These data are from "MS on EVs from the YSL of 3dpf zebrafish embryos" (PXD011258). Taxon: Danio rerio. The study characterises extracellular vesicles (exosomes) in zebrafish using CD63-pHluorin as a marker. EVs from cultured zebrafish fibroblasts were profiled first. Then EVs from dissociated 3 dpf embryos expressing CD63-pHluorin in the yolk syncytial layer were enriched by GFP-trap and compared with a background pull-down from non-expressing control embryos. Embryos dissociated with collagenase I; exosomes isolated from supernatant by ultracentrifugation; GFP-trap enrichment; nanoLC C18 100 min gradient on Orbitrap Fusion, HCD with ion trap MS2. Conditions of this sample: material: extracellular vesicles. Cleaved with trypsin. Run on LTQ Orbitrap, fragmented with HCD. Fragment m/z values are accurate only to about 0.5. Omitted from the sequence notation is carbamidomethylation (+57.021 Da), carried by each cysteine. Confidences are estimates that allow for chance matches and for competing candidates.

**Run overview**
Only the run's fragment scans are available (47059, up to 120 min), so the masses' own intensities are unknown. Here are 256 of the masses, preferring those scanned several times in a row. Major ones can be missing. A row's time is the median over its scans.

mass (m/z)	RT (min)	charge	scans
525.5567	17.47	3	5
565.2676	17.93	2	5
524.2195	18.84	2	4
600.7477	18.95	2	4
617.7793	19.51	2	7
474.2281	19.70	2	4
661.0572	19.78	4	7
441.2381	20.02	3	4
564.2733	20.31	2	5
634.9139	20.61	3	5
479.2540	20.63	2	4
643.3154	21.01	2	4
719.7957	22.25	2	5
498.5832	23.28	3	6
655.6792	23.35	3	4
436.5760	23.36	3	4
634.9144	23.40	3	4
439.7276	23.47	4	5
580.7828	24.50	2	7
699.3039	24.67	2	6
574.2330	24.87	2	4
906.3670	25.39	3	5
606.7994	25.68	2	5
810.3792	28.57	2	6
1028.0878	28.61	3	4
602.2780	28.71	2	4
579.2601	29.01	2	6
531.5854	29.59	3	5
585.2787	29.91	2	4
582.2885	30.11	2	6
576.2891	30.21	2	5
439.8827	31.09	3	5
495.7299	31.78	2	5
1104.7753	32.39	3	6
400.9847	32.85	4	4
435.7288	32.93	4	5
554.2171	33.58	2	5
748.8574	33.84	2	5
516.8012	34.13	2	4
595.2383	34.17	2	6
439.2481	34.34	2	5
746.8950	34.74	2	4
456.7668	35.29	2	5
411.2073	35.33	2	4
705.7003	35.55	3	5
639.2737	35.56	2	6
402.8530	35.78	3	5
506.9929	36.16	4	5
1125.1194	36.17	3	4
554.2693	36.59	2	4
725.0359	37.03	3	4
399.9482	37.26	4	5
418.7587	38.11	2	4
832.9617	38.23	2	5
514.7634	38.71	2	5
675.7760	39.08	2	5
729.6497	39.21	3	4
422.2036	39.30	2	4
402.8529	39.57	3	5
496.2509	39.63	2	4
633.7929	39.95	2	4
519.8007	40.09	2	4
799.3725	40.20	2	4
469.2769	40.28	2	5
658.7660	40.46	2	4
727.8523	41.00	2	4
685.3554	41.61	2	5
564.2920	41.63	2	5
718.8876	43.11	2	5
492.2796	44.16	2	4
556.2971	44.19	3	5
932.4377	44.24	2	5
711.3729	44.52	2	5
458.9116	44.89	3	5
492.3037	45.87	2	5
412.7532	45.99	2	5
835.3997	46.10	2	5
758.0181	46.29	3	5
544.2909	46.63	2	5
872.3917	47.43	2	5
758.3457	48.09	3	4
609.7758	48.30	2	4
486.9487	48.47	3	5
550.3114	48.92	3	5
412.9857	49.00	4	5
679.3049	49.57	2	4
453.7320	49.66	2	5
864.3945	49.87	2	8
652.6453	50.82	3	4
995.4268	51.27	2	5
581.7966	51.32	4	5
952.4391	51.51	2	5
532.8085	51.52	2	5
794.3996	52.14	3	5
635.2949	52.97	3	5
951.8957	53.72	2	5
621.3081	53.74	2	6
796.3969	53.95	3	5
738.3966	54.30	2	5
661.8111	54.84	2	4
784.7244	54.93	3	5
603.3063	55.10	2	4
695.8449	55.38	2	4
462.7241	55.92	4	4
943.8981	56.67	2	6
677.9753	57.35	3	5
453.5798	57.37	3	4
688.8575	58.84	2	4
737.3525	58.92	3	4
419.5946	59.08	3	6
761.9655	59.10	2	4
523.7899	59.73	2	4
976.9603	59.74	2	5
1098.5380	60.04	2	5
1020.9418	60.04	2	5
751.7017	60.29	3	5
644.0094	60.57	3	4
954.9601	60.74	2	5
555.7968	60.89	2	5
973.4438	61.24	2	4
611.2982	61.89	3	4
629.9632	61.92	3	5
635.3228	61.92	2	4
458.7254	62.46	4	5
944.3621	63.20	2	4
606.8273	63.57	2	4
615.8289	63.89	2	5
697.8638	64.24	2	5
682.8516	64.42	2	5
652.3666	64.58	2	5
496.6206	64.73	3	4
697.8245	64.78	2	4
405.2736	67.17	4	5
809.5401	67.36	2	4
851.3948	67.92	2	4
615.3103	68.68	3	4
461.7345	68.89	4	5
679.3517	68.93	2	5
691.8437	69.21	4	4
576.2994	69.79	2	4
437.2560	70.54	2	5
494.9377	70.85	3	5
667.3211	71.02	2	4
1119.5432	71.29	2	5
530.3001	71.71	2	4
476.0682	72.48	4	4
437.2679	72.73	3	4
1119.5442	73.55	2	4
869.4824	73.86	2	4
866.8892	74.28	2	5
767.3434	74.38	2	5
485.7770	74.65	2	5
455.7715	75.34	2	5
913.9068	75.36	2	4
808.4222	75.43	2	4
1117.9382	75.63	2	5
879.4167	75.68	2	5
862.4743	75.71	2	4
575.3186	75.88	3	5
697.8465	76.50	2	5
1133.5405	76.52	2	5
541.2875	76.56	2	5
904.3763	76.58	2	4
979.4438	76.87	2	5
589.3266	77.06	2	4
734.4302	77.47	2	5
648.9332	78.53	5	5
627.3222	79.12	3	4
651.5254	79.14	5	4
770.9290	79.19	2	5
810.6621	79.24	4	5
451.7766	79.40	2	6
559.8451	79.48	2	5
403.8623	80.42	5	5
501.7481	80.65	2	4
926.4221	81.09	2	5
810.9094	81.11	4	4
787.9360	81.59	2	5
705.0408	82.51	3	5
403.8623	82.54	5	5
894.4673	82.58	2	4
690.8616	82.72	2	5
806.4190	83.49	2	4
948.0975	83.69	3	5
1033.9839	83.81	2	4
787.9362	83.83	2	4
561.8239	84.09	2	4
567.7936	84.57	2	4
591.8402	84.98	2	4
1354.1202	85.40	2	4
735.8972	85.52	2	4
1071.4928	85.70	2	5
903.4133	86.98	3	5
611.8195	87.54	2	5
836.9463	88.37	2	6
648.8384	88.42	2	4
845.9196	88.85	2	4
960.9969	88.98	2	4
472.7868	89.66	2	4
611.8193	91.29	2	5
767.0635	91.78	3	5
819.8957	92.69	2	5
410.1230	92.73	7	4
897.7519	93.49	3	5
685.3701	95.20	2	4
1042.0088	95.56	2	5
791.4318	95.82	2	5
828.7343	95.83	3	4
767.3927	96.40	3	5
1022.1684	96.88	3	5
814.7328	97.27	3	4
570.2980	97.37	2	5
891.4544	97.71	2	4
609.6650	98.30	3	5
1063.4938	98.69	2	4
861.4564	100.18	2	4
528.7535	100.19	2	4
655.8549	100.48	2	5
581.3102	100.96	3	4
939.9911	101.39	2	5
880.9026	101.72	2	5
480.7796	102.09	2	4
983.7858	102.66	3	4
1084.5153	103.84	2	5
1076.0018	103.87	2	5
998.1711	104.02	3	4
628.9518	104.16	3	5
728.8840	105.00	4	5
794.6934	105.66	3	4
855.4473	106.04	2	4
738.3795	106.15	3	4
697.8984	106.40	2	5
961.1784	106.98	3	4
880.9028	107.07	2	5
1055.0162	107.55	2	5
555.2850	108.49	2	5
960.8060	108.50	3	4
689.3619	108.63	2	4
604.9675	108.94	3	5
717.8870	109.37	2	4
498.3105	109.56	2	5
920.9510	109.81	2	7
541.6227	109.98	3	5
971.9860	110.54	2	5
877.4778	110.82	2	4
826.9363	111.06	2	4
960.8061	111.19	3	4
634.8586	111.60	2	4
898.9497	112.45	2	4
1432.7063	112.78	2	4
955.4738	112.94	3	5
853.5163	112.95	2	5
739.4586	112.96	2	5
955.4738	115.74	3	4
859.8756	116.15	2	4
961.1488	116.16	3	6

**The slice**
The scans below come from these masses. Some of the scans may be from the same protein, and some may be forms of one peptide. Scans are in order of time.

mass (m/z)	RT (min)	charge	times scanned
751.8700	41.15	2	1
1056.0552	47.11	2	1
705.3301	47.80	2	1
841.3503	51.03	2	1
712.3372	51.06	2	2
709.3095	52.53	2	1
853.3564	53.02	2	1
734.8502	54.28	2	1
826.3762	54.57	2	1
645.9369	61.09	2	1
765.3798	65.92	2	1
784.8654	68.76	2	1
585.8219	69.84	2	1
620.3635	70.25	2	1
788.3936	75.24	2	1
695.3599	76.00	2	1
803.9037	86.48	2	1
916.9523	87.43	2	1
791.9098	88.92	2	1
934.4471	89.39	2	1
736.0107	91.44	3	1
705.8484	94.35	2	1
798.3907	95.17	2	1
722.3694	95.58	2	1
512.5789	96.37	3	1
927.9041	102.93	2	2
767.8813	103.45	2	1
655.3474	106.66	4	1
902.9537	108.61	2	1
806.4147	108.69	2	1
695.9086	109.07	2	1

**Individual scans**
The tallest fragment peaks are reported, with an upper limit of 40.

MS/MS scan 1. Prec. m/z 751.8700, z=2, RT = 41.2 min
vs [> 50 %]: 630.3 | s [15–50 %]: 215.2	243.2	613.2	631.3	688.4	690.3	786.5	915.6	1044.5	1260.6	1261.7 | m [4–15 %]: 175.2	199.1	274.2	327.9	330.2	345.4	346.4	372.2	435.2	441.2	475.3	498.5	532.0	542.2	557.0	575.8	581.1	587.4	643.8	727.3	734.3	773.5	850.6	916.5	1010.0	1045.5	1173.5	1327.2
Top hit: LESEEEGVPSTAVR 0.99
Source protein: Cyclin-dependent kinase 1 (cdk1, Q7T3L7)
Fragment assignments: 175.2: y1+; 215.2: a2+; 243.2: b2+; 274.2: y2+; 330.2: b3+; 441.2: b4-H2O+; 587.4: y11++; 630.3: y6+; 631.3: y6+ isotope; 786.5: y8+; 915.6: y9+; 916.5: y9+ isotope; 1044.5: y10+; 1045.5: y10+ isotope; 1173.5: y11+; 1260.6: y12+; 1261.7: y12+ isotope

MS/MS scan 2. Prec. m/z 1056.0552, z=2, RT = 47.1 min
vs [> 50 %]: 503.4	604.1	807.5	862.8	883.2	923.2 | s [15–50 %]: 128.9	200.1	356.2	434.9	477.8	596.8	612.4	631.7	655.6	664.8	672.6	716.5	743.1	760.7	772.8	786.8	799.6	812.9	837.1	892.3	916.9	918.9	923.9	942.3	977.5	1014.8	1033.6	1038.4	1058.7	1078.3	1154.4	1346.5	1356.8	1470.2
Top hit: not identified

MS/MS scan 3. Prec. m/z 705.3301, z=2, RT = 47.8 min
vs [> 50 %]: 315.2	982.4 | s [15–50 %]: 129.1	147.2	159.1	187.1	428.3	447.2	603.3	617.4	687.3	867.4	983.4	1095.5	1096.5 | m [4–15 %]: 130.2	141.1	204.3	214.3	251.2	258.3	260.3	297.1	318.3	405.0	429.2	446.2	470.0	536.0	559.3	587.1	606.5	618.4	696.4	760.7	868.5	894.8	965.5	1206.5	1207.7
Top hit: GEQIDYSGLEGNK 0.99
Source protein: Inositol monophosphatase 3 (bpnt2, Q2YDR3)
Fragment assignments: 129.1: y1-H2O+; 147.2: y1+; 159.1: a2+; 187.1: b2+; 297.1: b3-H2O+; 315.2: b3+; 318.3: y3+; 428.3: b4+; 447.2: y4+; 603.3: y11-H2O++; 617.4: y6+; 618.4: y6+ isotope; 687.3: y7-NH3+; 696.4: precursor-H2O++; 867.4: y8+; 868.5: y8+ isotope; 965.5: y9-NH3+; 982.4: y9+; 983.4: y9+ isotope; 1095.5: y10+; 1096.5: y10+ isotope; 1206.5: y11-NH3+; 1207.7: y11-NH3+ isotope

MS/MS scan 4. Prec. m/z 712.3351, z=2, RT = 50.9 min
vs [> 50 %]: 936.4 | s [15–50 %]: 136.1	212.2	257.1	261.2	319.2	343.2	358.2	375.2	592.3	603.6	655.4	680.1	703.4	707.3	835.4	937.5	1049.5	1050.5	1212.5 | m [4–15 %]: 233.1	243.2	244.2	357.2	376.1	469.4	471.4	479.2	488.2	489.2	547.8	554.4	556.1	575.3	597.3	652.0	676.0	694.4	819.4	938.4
Top hit: NPYITQDICSGR 0.99
Source protein: Phospholipid phosphatase-related protein type 3 (plppr3a, B0V0Y5)
Fragment assignments: 136.1: Y immonium; 212.2: b2+; 319.2: y3+; 357.2: b3-H2O+; 358.2: b3-NH3+; 375.2: b3+; 376.1: b3+ isotope; 471.4: b4-NH3+; 479.2: y4+; 488.2: b4+; 575.3: y5-NH3+; 592.3: y5+; 655.4: y11++; 703.4: precursor-H2O++; 707.3: y6+; 835.4: y7+; 936.4: y8+; 937.5: y8+ isotope; 1049.5: y9+; 1050.5: y9+ isotope; 1212.5: y10+

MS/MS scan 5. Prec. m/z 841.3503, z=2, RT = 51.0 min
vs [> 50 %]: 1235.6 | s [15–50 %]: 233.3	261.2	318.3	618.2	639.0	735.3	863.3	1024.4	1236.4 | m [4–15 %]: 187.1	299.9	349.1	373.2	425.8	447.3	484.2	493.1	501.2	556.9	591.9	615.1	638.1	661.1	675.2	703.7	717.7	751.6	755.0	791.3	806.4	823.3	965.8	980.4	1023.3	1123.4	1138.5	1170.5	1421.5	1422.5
Top hit: FLGEPDCGAPCESSR 0.99
Source protein: Frizzled homolog 2 (fzd2, Q90YL7)
Fragment assignments: 233.3: a2+; 261.2: b2+; 318.3: b3+; 349.1: y3+; 447.3: b4+; 618.2: y11++; 638.1: y5+; 735.3: y6+; 791.3: a7+; 806.4: y7+; 863.3: y8+; 1023.3: y9+; 1138.5: y10+; 1235.6: y11+; 1236.4: y11+ isotope; 1421.5: y13+; 1422.5: y13+ isotope

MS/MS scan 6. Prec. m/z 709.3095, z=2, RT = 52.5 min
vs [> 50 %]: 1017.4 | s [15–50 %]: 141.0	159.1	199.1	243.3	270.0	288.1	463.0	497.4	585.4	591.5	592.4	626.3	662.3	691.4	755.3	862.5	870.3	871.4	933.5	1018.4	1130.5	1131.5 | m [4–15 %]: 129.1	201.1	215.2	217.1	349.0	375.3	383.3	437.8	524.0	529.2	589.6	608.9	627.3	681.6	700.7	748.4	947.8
Top hit: ASEIFDEYNSDK 0.99
Source protein: Voltage-dependent calcium channel subunit alpha-2/delta-1a isoform X1 (cacna2d1a, A0A8M3ARM5)
Fragment assignments: 129.1: y1-H2O+; 141.0: b2-H2O+; 159.1: b2+; 270.0: b3-H2O+; 288.1: b3+; 349.0: y3+; 383.3: b4-H2O+; 626.3: y5+; 755.3: y6+; 870.3: y7+; 871.4: y7+ isotope; 1017.4: y8+; 1018.4: y8+ isotope; 1130.5: y9+; 1131.5: y9+ isotope

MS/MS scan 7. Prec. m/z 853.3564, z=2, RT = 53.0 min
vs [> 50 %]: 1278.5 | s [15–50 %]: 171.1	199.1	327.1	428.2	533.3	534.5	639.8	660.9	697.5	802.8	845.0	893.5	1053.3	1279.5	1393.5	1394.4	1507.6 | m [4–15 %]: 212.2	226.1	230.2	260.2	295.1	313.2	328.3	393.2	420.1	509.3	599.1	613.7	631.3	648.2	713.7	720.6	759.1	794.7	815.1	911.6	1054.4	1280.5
Top hit: TPNDPQCNMDLMNR 0.99
Source protein: Voltage-dependent calcium channel subunit alpha-2/delta-1a isoform X1 (cacna2d1a, A0A8M3ARM5)
Fragment assignments: 171.1: a2+; 199.1: b2+; 295.1: b3-H2O+; 313.2: b3+; 420.1: y3+; 428.2: b4+; 533.3: y4+; 631.3: y5-NH3+; 639.8: y10++; 648.2: y5+; 697.5: y11++; 802.8: y13++; 893.5: y7+; 1053.3: y8+; 1054.4: y8+ isotope; 1278.5: y10+; 1279.5: y10+ isotope; 1393.5: y11+; 1507.6: y12+

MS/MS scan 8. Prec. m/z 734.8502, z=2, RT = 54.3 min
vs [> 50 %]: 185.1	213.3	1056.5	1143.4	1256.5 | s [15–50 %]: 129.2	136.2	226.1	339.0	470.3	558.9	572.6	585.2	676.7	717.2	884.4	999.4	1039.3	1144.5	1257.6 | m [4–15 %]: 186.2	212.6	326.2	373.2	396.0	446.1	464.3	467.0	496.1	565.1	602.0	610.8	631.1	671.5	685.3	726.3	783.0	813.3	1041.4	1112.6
Top hit: IVISGDADIDHDQA 0.99
Source protein: Band 4.1-like protein 3b (epb41l3b, Q6NSM6)
Fragment assignments: 185.1: a2+; 213.3: b2+; 326.2: b3+; 470.3: b5+; 585.2: y5+; 813.3: y7+; 884.4: y8+; 999.4: y9+; 1056.5: y10+; 1143.4: y11+; 1144.5: y11+ isotope; 1256.5: y12+; 1257.6: y12+ isotope

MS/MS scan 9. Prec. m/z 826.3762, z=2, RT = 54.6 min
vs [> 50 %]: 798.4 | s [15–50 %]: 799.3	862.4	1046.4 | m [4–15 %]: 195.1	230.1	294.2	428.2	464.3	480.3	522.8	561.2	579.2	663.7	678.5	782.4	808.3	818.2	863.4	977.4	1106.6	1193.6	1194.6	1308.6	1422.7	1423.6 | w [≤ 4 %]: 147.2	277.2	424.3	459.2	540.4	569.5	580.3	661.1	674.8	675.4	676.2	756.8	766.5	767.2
Top hit: TQNDSEDPSVVGEFK 0.99
Source protein: Dysferlin isoform X1 (dysf, A0A8M9QH25)
Fragment assignments: 147.2: y1+; 230.1: b2+; 277.2: y2-NH3+; 294.2: y2+; 459.2: b4+; 480.3: y4+; 579.2: y5+; 580.3: y5+ isotope; 675.4: b6+; 678.5: y6+; 818.2: precursor-NH3++; 862.4: y8+; 863.4: y8+ isotope; 977.4: y9+; 1106.6: y10+; 1193.6: y11+; 1194.6: y11+ isotope; 1308.6: y12+; 1422.7: y13+; 1423.6: y13+ isotope

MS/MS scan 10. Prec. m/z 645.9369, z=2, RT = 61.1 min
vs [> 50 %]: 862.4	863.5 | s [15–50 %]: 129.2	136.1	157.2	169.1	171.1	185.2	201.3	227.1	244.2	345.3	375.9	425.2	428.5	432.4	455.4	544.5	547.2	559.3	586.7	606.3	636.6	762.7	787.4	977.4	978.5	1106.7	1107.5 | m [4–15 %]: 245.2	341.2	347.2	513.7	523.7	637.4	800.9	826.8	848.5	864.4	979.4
Top hit: no confident match

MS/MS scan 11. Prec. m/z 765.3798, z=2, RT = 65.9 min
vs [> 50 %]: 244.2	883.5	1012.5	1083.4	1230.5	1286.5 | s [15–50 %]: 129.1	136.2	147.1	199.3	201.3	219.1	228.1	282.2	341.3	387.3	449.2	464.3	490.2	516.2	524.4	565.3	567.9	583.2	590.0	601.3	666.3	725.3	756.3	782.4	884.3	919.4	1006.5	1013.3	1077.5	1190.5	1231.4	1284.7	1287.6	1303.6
Top hit: LSVFAETYENQTK 0.99
Source protein: Dysferlin isoform X1 (dysf, A0A8M9QH25)
Fragment assignments: 129.1: y1-H2O+; 136.2: Y immonium; 147.1: y1+; 201.3: b2+; 282.2: b3-H2O+; 490.2: y4+; 601.3: y5-H2O+; 756.3: precursor-H2O++; 782.4: y6+; 883.5: y7+; 884.3: y7+ isotope; 1012.5: y8+; 1013.3: y8+ isotope; 1083.4: y9+; 1230.5: y10+; 1231.4: y10+ isotope

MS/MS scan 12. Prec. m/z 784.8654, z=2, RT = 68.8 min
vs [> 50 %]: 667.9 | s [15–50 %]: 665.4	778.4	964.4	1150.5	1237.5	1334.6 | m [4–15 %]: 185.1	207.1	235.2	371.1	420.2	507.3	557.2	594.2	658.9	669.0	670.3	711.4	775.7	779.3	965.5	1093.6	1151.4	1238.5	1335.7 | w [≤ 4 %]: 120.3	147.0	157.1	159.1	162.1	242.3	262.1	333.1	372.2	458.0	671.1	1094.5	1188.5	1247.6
Top hit: FSPSGEWLASSSADK 0.99
Source protein: WD repeat-containing protein 5 isoform X1 (wdr5, A0AC58I8I1)
Fragment assignments: 147.0: y1+; 159.1: W immonium; 207.1: a2+; 235.2: b2+; 262.1: y2+; 333.1: y3+; 420.2: y4+; 458.0: b5-H2O+; 507.3: y5+; 594.2: y6+; 658.9: y13-H2O++; 665.4: y7+; 667.9: y13++; 711.4: y14++; 778.4: y8+; 779.3: y8+ isotope; 964.4: y9+; 965.5: y9+ isotope; 1093.6: y10+; 1094.5: y10+ isotope; 1150.5: y11+; 1151.4: y11+ isotope; 1237.5: y12+; 1238.5: y12+ isotope; 1334.6: y13+; 1335.7: y13+ isotope

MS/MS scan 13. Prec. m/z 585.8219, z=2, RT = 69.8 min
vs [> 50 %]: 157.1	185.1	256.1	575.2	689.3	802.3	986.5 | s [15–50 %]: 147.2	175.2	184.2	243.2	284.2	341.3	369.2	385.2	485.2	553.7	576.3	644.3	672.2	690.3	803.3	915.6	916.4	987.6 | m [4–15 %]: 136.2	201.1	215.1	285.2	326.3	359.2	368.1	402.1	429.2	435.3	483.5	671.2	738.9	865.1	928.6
Top hit: ALALLNPTDDK 0.99
Source protein: Inositol monophosphatase 3 (bpnt2, Q2YDR3)
Fragment assignments: 147.2: y1+; 157.1: a2+; 185.1: b2+; 256.1: b3+; 341.3: a4+; 359.2: y3-H2O+; 369.2: b4+; 575.2: y5+; 576.3: y5+ isotope; 671.2: y6-H2O+; 672.2: y6-NH3+; 689.3: y6+; 690.3: y6+ isotope; 802.3: y7+; 803.3: y7+ isotope; 915.6: y8+; 916.4: y8+ isotope; 986.5: y9+; 987.6: y9+ isotope

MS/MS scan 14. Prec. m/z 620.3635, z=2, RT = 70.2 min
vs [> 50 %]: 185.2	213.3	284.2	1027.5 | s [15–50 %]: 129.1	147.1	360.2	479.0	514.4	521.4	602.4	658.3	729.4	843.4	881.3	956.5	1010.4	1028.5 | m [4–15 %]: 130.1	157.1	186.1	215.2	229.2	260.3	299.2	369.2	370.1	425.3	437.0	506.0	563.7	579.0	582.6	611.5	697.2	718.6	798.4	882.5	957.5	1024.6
Top hit: IVALNAHNFLK 0.99
Source protein: rRNA 2'-O-methyltransferase fibrillarin (fbl, Q7ZTZ4)
Fragment assignments: 129.1: y1-H2O+; 147.1: y1+; 185.2: a2+; 213.3: b2+; 260.3: y2+; 284.2: b3+; 369.2: a4+; 479.0: y8++; 514.4: y9++; 521.4: y4+; 582.6: b6+; 611.5: precursor-H2O++; 658.3: y5+; 729.4: y6+; 843.4: y7+; 956.5: y8+; 957.5: y8+ isotope; 1027.5: y9+; 1028.5: y9+ isotope

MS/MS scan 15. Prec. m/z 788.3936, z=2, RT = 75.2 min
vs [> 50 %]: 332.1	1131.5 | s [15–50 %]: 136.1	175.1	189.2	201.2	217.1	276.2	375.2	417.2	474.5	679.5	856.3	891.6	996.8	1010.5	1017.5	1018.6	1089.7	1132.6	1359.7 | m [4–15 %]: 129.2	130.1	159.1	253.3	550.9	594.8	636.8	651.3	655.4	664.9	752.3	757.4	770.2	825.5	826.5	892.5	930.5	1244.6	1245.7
Top hit: SEDINSDDLLVVEK 0.99
Source protein: Dysferlin isoform X1 (dysf, A0A8M9QH25)
Fragment assignments: 129.2: y1-H2O+; 130.1: y1-NH3+; 189.2: a2+; 217.1: b2+; 276.2: y2+; 332.1: b3+; 375.2: y3+; 417.2: a4+; 930.5: y8+; 1017.5: y9+; 1018.6: y9+ isotope; 1131.5: y10+; 1132.6: y10+ isotope; 1244.6: y11+; 1245.7: y11+ isotope; 1359.7: y12+

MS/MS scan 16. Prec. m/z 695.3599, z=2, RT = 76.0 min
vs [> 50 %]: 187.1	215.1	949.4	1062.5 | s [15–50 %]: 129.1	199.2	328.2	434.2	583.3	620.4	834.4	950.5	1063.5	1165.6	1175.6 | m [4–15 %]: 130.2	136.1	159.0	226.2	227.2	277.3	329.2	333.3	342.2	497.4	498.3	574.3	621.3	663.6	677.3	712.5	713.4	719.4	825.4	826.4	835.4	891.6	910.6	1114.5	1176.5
Top hit: DVILDDVSVTGEK 0.99
Source protein: Dysferlin isoform X1 (dysf, A0A8M9QH25)
Fragment assignments: 129.1: y1-H2O+; 187.1: a2+; 215.1: b2+; 328.2: b3+; 333.3: y3+; 434.2: y4+; 620.4: y6+; 621.3: y6+ isotope; 719.4: y7+; 834.4: y8+; 835.4: y8+ isotope; 949.4: y9+; 950.5: y9+ isotope; 1062.5: y10+; 1063.5: y10+ isotope; 1114.5: b11+; 1175.6: y11+; 1176.5: y11+ isotope

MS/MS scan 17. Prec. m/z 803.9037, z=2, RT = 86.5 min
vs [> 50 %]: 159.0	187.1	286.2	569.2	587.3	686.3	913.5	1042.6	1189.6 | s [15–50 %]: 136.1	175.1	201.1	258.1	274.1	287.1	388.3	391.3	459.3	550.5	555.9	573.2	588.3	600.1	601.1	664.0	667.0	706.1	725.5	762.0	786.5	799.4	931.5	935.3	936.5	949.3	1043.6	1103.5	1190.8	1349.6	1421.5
Top hit: SVACFENLVQANVR 0.99
Source protein: Voltage-dependent calcium channel subunit alpha-2/delta-1a isoform X1 (cacna2d1a, A0A8M3ARM5)
Fragment assignments: 159.0: a2+; 175.1: y1+; 187.1: b2+; 258.1: b3+; 274.1: y2+; 388.3: y3+; 459.3: y4+; 569.2: y5-H2O+; 587.3: y5+; 686.3: y6+; 799.4: y7+; 913.5: y8+; 1042.6: y9+; 1043.6: y9+ isotope; 1189.6: y10+; 1190.8: y10+ isotope; 1349.6: y11+

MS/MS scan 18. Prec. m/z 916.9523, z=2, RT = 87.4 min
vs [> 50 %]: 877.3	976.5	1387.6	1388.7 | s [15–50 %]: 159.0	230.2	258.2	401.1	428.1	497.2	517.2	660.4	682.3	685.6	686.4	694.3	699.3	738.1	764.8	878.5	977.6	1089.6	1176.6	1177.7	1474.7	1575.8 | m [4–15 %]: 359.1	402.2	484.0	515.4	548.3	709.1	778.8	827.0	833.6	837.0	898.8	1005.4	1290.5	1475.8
Top hit: WATSPNSLVSLNEVCR 0.99
Source protein: Synaptophysin-like protein 2b isoform X1 (sypl2b, A0A8M6Z851)
Fragment assignments: 230.2: a2+; 258.2: b2+; 359.1: b3+; 428.1: b4-H2O+; 694.3: y12++; 738.1: y13++; 877.3: y7+; 878.5: y7+ isotope; 976.5: y8+; 977.6: y8+ isotope; 1089.6: y9+; 1176.6: y10+; 1177.7: y10+ isotope; 1290.5: y11+; 1387.6: y12+; 1388.7: y12+ isotope; 1474.7: y13+; 1475.8: y13+ isotope; 1575.8: y14+

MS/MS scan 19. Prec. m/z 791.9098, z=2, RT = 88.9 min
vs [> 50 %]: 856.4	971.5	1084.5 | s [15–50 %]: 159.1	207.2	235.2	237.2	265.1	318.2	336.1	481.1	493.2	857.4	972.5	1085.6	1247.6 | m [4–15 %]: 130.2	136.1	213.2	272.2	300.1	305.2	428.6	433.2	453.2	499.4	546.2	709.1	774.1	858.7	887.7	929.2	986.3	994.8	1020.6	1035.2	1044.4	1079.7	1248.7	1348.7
Top hit: SFTYIDPNVLQSAK 0.99
Source protein: Uncharacterized protein LOC100101650 precursor (a2m3b, F1QIP9)
Fragment assignments: 136.1: Y immonium; 207.2: a2+; 235.2: b2+; 305.2: y3+; 318.2: b3-H2O+; 336.1: b3+; 428.6: y8++; 433.2: y4+; 481.1: b4-H2O+; 499.4: b4+; 546.2: y5+; 856.4: y8+; 857.4: y8+ isotope; 971.5: y9+; 972.5: y9+ isotope; 1084.5: y10+; 1085.6: y10+ isotope; 1247.6: y11+; 1248.7: y11+ isotope; 1348.7: y12+

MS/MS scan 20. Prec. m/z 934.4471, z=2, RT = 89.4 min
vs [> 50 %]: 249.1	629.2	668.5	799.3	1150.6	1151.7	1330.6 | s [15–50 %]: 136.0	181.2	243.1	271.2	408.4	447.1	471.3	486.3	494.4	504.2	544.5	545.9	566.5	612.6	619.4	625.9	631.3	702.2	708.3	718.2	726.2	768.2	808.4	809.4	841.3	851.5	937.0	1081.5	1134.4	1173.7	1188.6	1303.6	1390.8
Top hit: LYSNSDFNQYAAALYK 0.90
Source protein: Phospholipid phosphatase 2 (plpp2a, E7F890)
Fragment assignments: 136.0: Y immonium; 249.1: a2+; 494.4: y4+; 799.3: y7+; 809.4: b7-H2O+; 1188.6: y10+; 1303.6: y11+; 1390.8: y12+

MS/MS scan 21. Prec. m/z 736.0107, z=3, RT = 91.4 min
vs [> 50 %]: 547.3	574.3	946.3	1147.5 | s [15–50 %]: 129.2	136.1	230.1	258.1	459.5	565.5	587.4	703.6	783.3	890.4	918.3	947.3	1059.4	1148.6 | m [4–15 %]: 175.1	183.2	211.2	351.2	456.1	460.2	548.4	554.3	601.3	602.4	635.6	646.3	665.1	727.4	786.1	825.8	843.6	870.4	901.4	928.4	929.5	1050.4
Top hit: SVDDHDNYIPCTLEPVFGK 0.90
Source protein: Dysferlin isoform X1 (dysf, A0A8M9QH25)
Fragment assignments: 129.2: y1-H2O+; 136.1: Y immonium; 351.2: y3+; 547.3: y5+; 548.4: y5+ isotope; 554.3: b5+; 574.3: y10++; 635.6: y16+++; 783.3: b7+; 890.4: y8+; 918.3: a8+; 928.4: b16++ or b8-H2O+; 946.3: b8+; 947.3: b8+ isotope; 1050.4: y9+; 1059.4: b9+; 1147.5: y10+; 1148.6: y10+ isotope

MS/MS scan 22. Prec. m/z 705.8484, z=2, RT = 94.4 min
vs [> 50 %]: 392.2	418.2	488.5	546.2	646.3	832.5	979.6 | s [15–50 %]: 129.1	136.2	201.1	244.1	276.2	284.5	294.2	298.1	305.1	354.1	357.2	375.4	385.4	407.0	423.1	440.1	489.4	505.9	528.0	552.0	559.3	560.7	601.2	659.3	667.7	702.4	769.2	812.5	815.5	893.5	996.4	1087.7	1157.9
Top hit: TSNEFWSALVEK 0.99
Source protein: Calpain-12 isoform X1 (capn12, A0A8M2BLA7)
Fragment assignments: 129.1: y1-H2O+; 276.2: y2+; 375.4: y3+; 488.5: y4+; 559.3: y5+; 646.3: y6+; 832.5: y7+; 979.6: y8+

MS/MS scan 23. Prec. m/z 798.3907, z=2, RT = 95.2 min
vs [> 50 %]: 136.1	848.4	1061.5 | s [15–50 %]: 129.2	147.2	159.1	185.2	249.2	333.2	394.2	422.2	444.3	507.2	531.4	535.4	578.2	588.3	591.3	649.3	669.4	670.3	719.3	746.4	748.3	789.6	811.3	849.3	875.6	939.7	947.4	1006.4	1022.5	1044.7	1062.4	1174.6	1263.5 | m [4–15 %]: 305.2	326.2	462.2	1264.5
Top hit: [Gln->pyro-Glu]-QFYINVEKEEWK 0.99
Source protein: RNA helicase (eif4a1a, Q802C9)
Fragment assignments: 136.1: Y immonium; 147.2: y1+; 159.1: W immonium; 333.2: y2+; 394.2: a3+; 422.2: b3+; 462.2: y3+; 507.2: a4+; 531.4: y8++; 535.4: b4+; 588.3: y9++; 591.3: y4+; 649.3: b5+; 669.4: y10++; 719.3: y5+; 748.3: b6+; 789.6: precursor-H2O++; 848.4: y6+; 849.3: y6+ isotope; 947.4: y7+; 1061.5: y8+; 1062.4: y8+ isotope; 1174.6: y9+; 1263.5: b10+; 1264.5: b10+ isotope

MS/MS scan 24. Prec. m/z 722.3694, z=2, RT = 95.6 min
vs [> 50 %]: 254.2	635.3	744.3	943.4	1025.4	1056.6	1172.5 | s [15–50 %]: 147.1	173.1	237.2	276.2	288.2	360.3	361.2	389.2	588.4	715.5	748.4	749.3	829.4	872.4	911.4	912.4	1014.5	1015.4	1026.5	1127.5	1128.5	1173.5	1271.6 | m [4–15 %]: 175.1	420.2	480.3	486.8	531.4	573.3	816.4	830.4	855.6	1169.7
Top hit: ATVFNYLSQCIK 0.99
Source protein: Uncharacterized protein LOC100101650 precursor (a2m3b, F1QIP9)
Fragment assignments: 147.1: y1+; 173.1: b2+; 254.2: b3-H2O+; 420.2: y3+; 635.3: y5+; 748.4: y6+; 749.3: y6+ isotope; 911.4: y7+; 912.4: y7+ isotope; 1025.4: y8+; 1026.5: y8+ isotope; 1172.5: y9+; 1173.5: y9+ isotope; 1271.6: y10+

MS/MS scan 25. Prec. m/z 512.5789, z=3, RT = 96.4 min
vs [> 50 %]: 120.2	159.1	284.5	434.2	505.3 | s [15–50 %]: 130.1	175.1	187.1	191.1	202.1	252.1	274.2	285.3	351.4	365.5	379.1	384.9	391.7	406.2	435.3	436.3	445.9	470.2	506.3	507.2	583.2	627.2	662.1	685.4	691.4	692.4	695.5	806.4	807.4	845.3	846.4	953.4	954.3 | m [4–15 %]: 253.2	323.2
Top hit: FANHLFDWACVR 0.99
Source protein: Inactive all-trans-retinol 13,14-reductase (retsatl, B0S6C5)
Fragment assignments: 120.2: F immonium; 159.1: W immonium; 175.1: y1+; 191.1: a2+; 274.2: y2+; 434.2: y3+; 435.3: y3+ isotope; 470.2: b4+; 505.3: y4+; 506.3: y4+ isotope; 583.2: b5+; 691.4: y5+; 806.4: y6+; 845.3: b7+; 953.4: y7+

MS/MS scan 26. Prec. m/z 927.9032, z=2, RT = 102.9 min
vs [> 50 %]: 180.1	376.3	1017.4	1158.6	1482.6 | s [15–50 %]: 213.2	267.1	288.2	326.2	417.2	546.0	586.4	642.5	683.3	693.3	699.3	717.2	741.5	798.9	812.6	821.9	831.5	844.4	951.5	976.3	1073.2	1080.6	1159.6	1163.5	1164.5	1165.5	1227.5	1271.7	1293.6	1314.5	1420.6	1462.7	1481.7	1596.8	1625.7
Top hit: TEGFEQFADFCQTFK 0.90
Source protein: Dysferlin isoform X1 (dysf, A0A8M9QH25)
Fragment assignments: 213.2: b2-H2O+; 288.2: b3+; 417.2: b4-H2O+; 683.3: y5+; 812.6: y6-H2O+ or y13++; 1163.5: y9+; 1314.5: b11-H2O+; 1420.6: y11+

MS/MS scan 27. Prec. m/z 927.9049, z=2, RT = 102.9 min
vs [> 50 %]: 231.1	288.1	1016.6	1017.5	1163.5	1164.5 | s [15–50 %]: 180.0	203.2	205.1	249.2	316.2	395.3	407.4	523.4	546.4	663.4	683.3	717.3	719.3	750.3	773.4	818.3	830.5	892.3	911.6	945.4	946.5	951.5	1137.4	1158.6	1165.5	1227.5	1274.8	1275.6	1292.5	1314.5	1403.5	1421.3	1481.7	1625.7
Same precursor as scan 26 and at about the same time. Recurring here: scan 26's b3+, y5+ and y9+.
Top hit: TEGFEQFADFCQTFK 0.99
Source protein: Dysferlin isoform X1 (dysf, A0A8M9QH25)
Fragment assignments: 203.2: a2+; 231.1: b2+; 288.1: b3+; 395.3: y3+; 523.4: y4+; 546.4: b5-H2O+; 683.3: y5+; 830.5: y6+; 892.3: b8-H2O+; 945.4: y7+; 1016.6: y8+; 1163.5: y9+; 1164.5: y9+ isotope; 1314.5: b11-H2O+

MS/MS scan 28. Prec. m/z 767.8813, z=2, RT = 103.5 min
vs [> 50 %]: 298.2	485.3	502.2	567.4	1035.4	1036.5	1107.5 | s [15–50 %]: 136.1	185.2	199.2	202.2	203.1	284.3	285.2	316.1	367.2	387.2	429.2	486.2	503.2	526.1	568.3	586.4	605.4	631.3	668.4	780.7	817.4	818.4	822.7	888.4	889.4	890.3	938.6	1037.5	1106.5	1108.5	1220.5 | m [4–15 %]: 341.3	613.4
Top hit: DSIIAFAWEPNGSK 0.99
Source protein: Eukaryotic translation initiation factor 3 subunit B (eif3ba, X1WET9)
Fragment assignments: 298.2: b3-H2O+; 316.1: b3+; 387.2: y4-H2O+; 429.2: b4+; 502.2: y5+; 631.3: y6+; 817.4: y7+; 818.4: y7+ isotope; 888.4: y8+; 1035.4: y9+; 1106.5: y10+

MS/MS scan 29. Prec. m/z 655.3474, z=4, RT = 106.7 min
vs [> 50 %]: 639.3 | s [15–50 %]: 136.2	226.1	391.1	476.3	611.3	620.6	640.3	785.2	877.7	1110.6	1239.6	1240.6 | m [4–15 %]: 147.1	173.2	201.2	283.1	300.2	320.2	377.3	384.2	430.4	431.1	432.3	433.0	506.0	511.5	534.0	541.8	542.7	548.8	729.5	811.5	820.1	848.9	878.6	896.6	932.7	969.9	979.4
Top hit: RGVYYPQ[Deamidated]GGASEIPYHIIQVLEK 0.45 / RGVYYPQGGASEIPYHIIQVLEK via the M+1 peak 0.35 / anything else 0.20
A deamidated peptide is hard to tell from a heavier isotope of the unmodified one.
Source protein: Inactive all-trans-retinol 13,14-reductase (retsatl, B0S6C5)
Fragment assignments, taking the likeliest candidate: 136.2: Y immonium; 147.1: y1+; 320.2: b5++; 476.3: b4+; 611.3: a5+; 620.6: y10++; 639.3: b5+; 640.3: b5+ isotope; 729.5: y6+; 785.2: y13++; 811.5: b15-H2O++ or y14-H2O++; 848.9: y15++; 877.7: y16++; 979.4: b9+ or y8+; 1239.6: y10+; 1240.6: y10+ isotope

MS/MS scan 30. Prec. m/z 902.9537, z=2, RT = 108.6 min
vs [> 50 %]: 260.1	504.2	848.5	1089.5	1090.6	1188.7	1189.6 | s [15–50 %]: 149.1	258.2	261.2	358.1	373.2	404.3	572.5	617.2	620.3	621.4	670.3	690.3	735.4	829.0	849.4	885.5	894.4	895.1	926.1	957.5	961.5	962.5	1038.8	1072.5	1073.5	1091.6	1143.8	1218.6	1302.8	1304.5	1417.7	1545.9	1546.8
Top hit: MQEDLVQLIDSESGIK 0.99
Source protein: Voltage-dependent calcium channel subunit alpha-2/delta-1a isoform X1 (cacna2d1a, A0A8M3ARM5)
Fragment assignments: 260.1: b2+; 404.3: y4+; 504.2: b4+; 617.2: b5+; 620.3: y6+; 735.4: y7+; 848.5: y8+; 849.4: y8+ isotope; 957.5: b8+; 961.5: y9+; 1072.5: y10-NH3+; 1089.5: y10+; 1090.6: y10+ isotope; 1188.7: y11+; 1545.9: y14+

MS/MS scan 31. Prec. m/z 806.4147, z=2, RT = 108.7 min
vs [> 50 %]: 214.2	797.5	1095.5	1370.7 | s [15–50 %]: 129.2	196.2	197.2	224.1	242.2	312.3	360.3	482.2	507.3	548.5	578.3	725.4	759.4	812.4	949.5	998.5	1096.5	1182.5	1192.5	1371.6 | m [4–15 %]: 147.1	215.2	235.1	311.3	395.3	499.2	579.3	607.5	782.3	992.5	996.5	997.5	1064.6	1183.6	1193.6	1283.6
Top hit: QISTSPWSFAFNVK 0.99
Source protein: Band 4.1-like protein 3b (epb41l3b, Q6NSM6)
Fragment assignments: 129.2: y1-H2O+; 147.1: y1+; 214.2: a2+; 224.1: b2-H2O+; 242.2: b2+; 311.3: b3-H2O+; 312.3: b3-NH3+; 360.3: y3+; 499.2: b5-H2O+; 507.3: y4+; 548.5: y9++; 578.3: y5+; 725.4: y6+; 782.3: b7-H2O+; 797.5: precursor-H2O++; 812.4: y7+; 998.5: y8+; 1095.5: y9+; 1096.5: y9+ isotope; 1182.5: y10+; 1183.6: y10+ isotope; 1283.6: y11+; 1370.7: y12+; 1371.6: y12+ isotope

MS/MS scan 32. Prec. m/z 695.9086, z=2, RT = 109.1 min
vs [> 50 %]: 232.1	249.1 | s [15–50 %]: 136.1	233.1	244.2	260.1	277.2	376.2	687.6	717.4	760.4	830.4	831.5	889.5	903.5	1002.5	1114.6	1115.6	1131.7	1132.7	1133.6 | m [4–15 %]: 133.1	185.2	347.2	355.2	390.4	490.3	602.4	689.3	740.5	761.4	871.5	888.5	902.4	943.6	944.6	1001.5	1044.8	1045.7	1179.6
Top hit: IYIIQAFGLQPK 0.99
Source protein: Dysferlin isoform X1 (dysf, A0A8M9QH25)
Fragment assignments: 136.1: Y immonium; 244.2: y2+; 249.1: a2+; 277.2: b2+; 355.2: y3-NH3+; 390.4: b3+; 689.3: y6+; 760.4: y7+; 831.5: b7-H2O+; 871.5: y8-NH3+; 888.5: y8+; 889.5: b8-NH3+; 1001.5: y9+; 1002.5: b9-NH3+; 1114.6: y10+

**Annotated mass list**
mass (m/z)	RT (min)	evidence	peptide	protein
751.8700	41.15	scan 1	LESEEEGVPSTAVR	cdk1
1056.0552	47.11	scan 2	unlabelled	-
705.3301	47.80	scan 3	GEQIDYSGLEGNK	bpnt2
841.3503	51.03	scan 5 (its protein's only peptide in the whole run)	FLGEPDCGAPCESSR	fzd2 (rests on one peptide)
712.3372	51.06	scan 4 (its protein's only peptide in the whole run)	NPYITQDICSGR	plppr3a (rests on one peptide)
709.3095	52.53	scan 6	ASEIFDEYNSDK	cacna2d1a
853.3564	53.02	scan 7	TPNDPQCNMDLMNR	cacna2d1a
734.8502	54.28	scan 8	IVISGDADIDHDQA	epb41l3b
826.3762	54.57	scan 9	TQNDSEDPSVVGEFK	dysf
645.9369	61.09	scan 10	unlabelled	-
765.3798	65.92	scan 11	LSVFAETYENQTK	dysf
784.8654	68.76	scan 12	FSPSGEWLASSSADK	wdr5
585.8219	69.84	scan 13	ALALLNPTDDK	bpnt2
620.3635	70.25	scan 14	IVALNAHNFLK	fbl
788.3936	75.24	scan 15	SEDINSDDLLVVEK	dysf
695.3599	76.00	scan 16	DVILDDVSVTGEK	dysf
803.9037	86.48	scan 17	SVACFENLVQANVR	cacna2d1a
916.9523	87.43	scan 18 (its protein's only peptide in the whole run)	WATSPNSLVSLNEVCR	sypl2b (rests on one peptide)
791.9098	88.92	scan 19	SFTYIDPNVLQSAK	a2m3b
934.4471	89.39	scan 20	LYSNSDFNQYAAALYK	plpp2a
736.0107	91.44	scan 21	SVDDHDNYIPCTLEPVFGK	dysf
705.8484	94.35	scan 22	TSNEFWSALVEK	capn12
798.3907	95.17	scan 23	[Gln->pyro-Glu]-QFYINVEKEEWK	eif4a1a
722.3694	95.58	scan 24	ATVFNYLSQCIK	a2m3b
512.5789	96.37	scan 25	FANHLFDWACVR	retsatl
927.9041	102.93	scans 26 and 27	TEGFEQFADFCQTFK	dysf
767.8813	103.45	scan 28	DSIIAFAWEPNGSK	eif3ba
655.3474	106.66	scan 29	RGVYYPQ[Deamidated]GGASEIPYHIIQVLEK (uncertain)	retsatl
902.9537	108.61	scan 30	MQEDLVQLIDSESGIK	cacna2d1a
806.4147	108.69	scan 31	QISTSPWSFAFNVK	epb41l3b
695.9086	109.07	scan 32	IYIIQAFGLQPK	dysf

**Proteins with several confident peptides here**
- Scans 3 and 13: 2 peptides of Inositol monophosphatase 3 (bpnt2, Q2YDR3). These scans cover residues 256-266 and 303-315 of its 341 residues.
- Scans 6, 7, 17 and 30: 4 peptides of Voltage-dependent calcium channel subunit alpha-2/delta-1a isoform X1 (cacna2d1a, A0A8M3ARM5). These scans cover residues 44-59, 298-311, 367-378 and 682-695 of its 1092 residues.
- Scans 8 and 31: 2 peptides of Band 4.1-like protein 3b (epb41l3b, Q6NSM6). These scans cover residues 130-143 and 790-803 of its 838 residues.
- Scans 9, 11, 15, 16, 21, 26, 27 and 32: 7 peptides of Dysferlin isoform X1 (dysf, A0A8M9QH25). These scans cover residues 575-588, 876-888, 1545-1559, 1565-1579, 1615-1626, 1644-1662 and 1855-1867 of its 2118 residues.
- Scans 19 and 24: 2 peptides of Uncharacterized protein LOC100101650 precursor (a2m3b, F1QIP9). These scans cover residues 823-834 and 1059-1072 of its 1455 residues.
- Scans 25 and 29: 2 peptides of Inactive all-trans-retinol 13,14-reductase (retsatl, B0S6C5). These scans cover residues 281-303 and 487-498 of its 604 residues.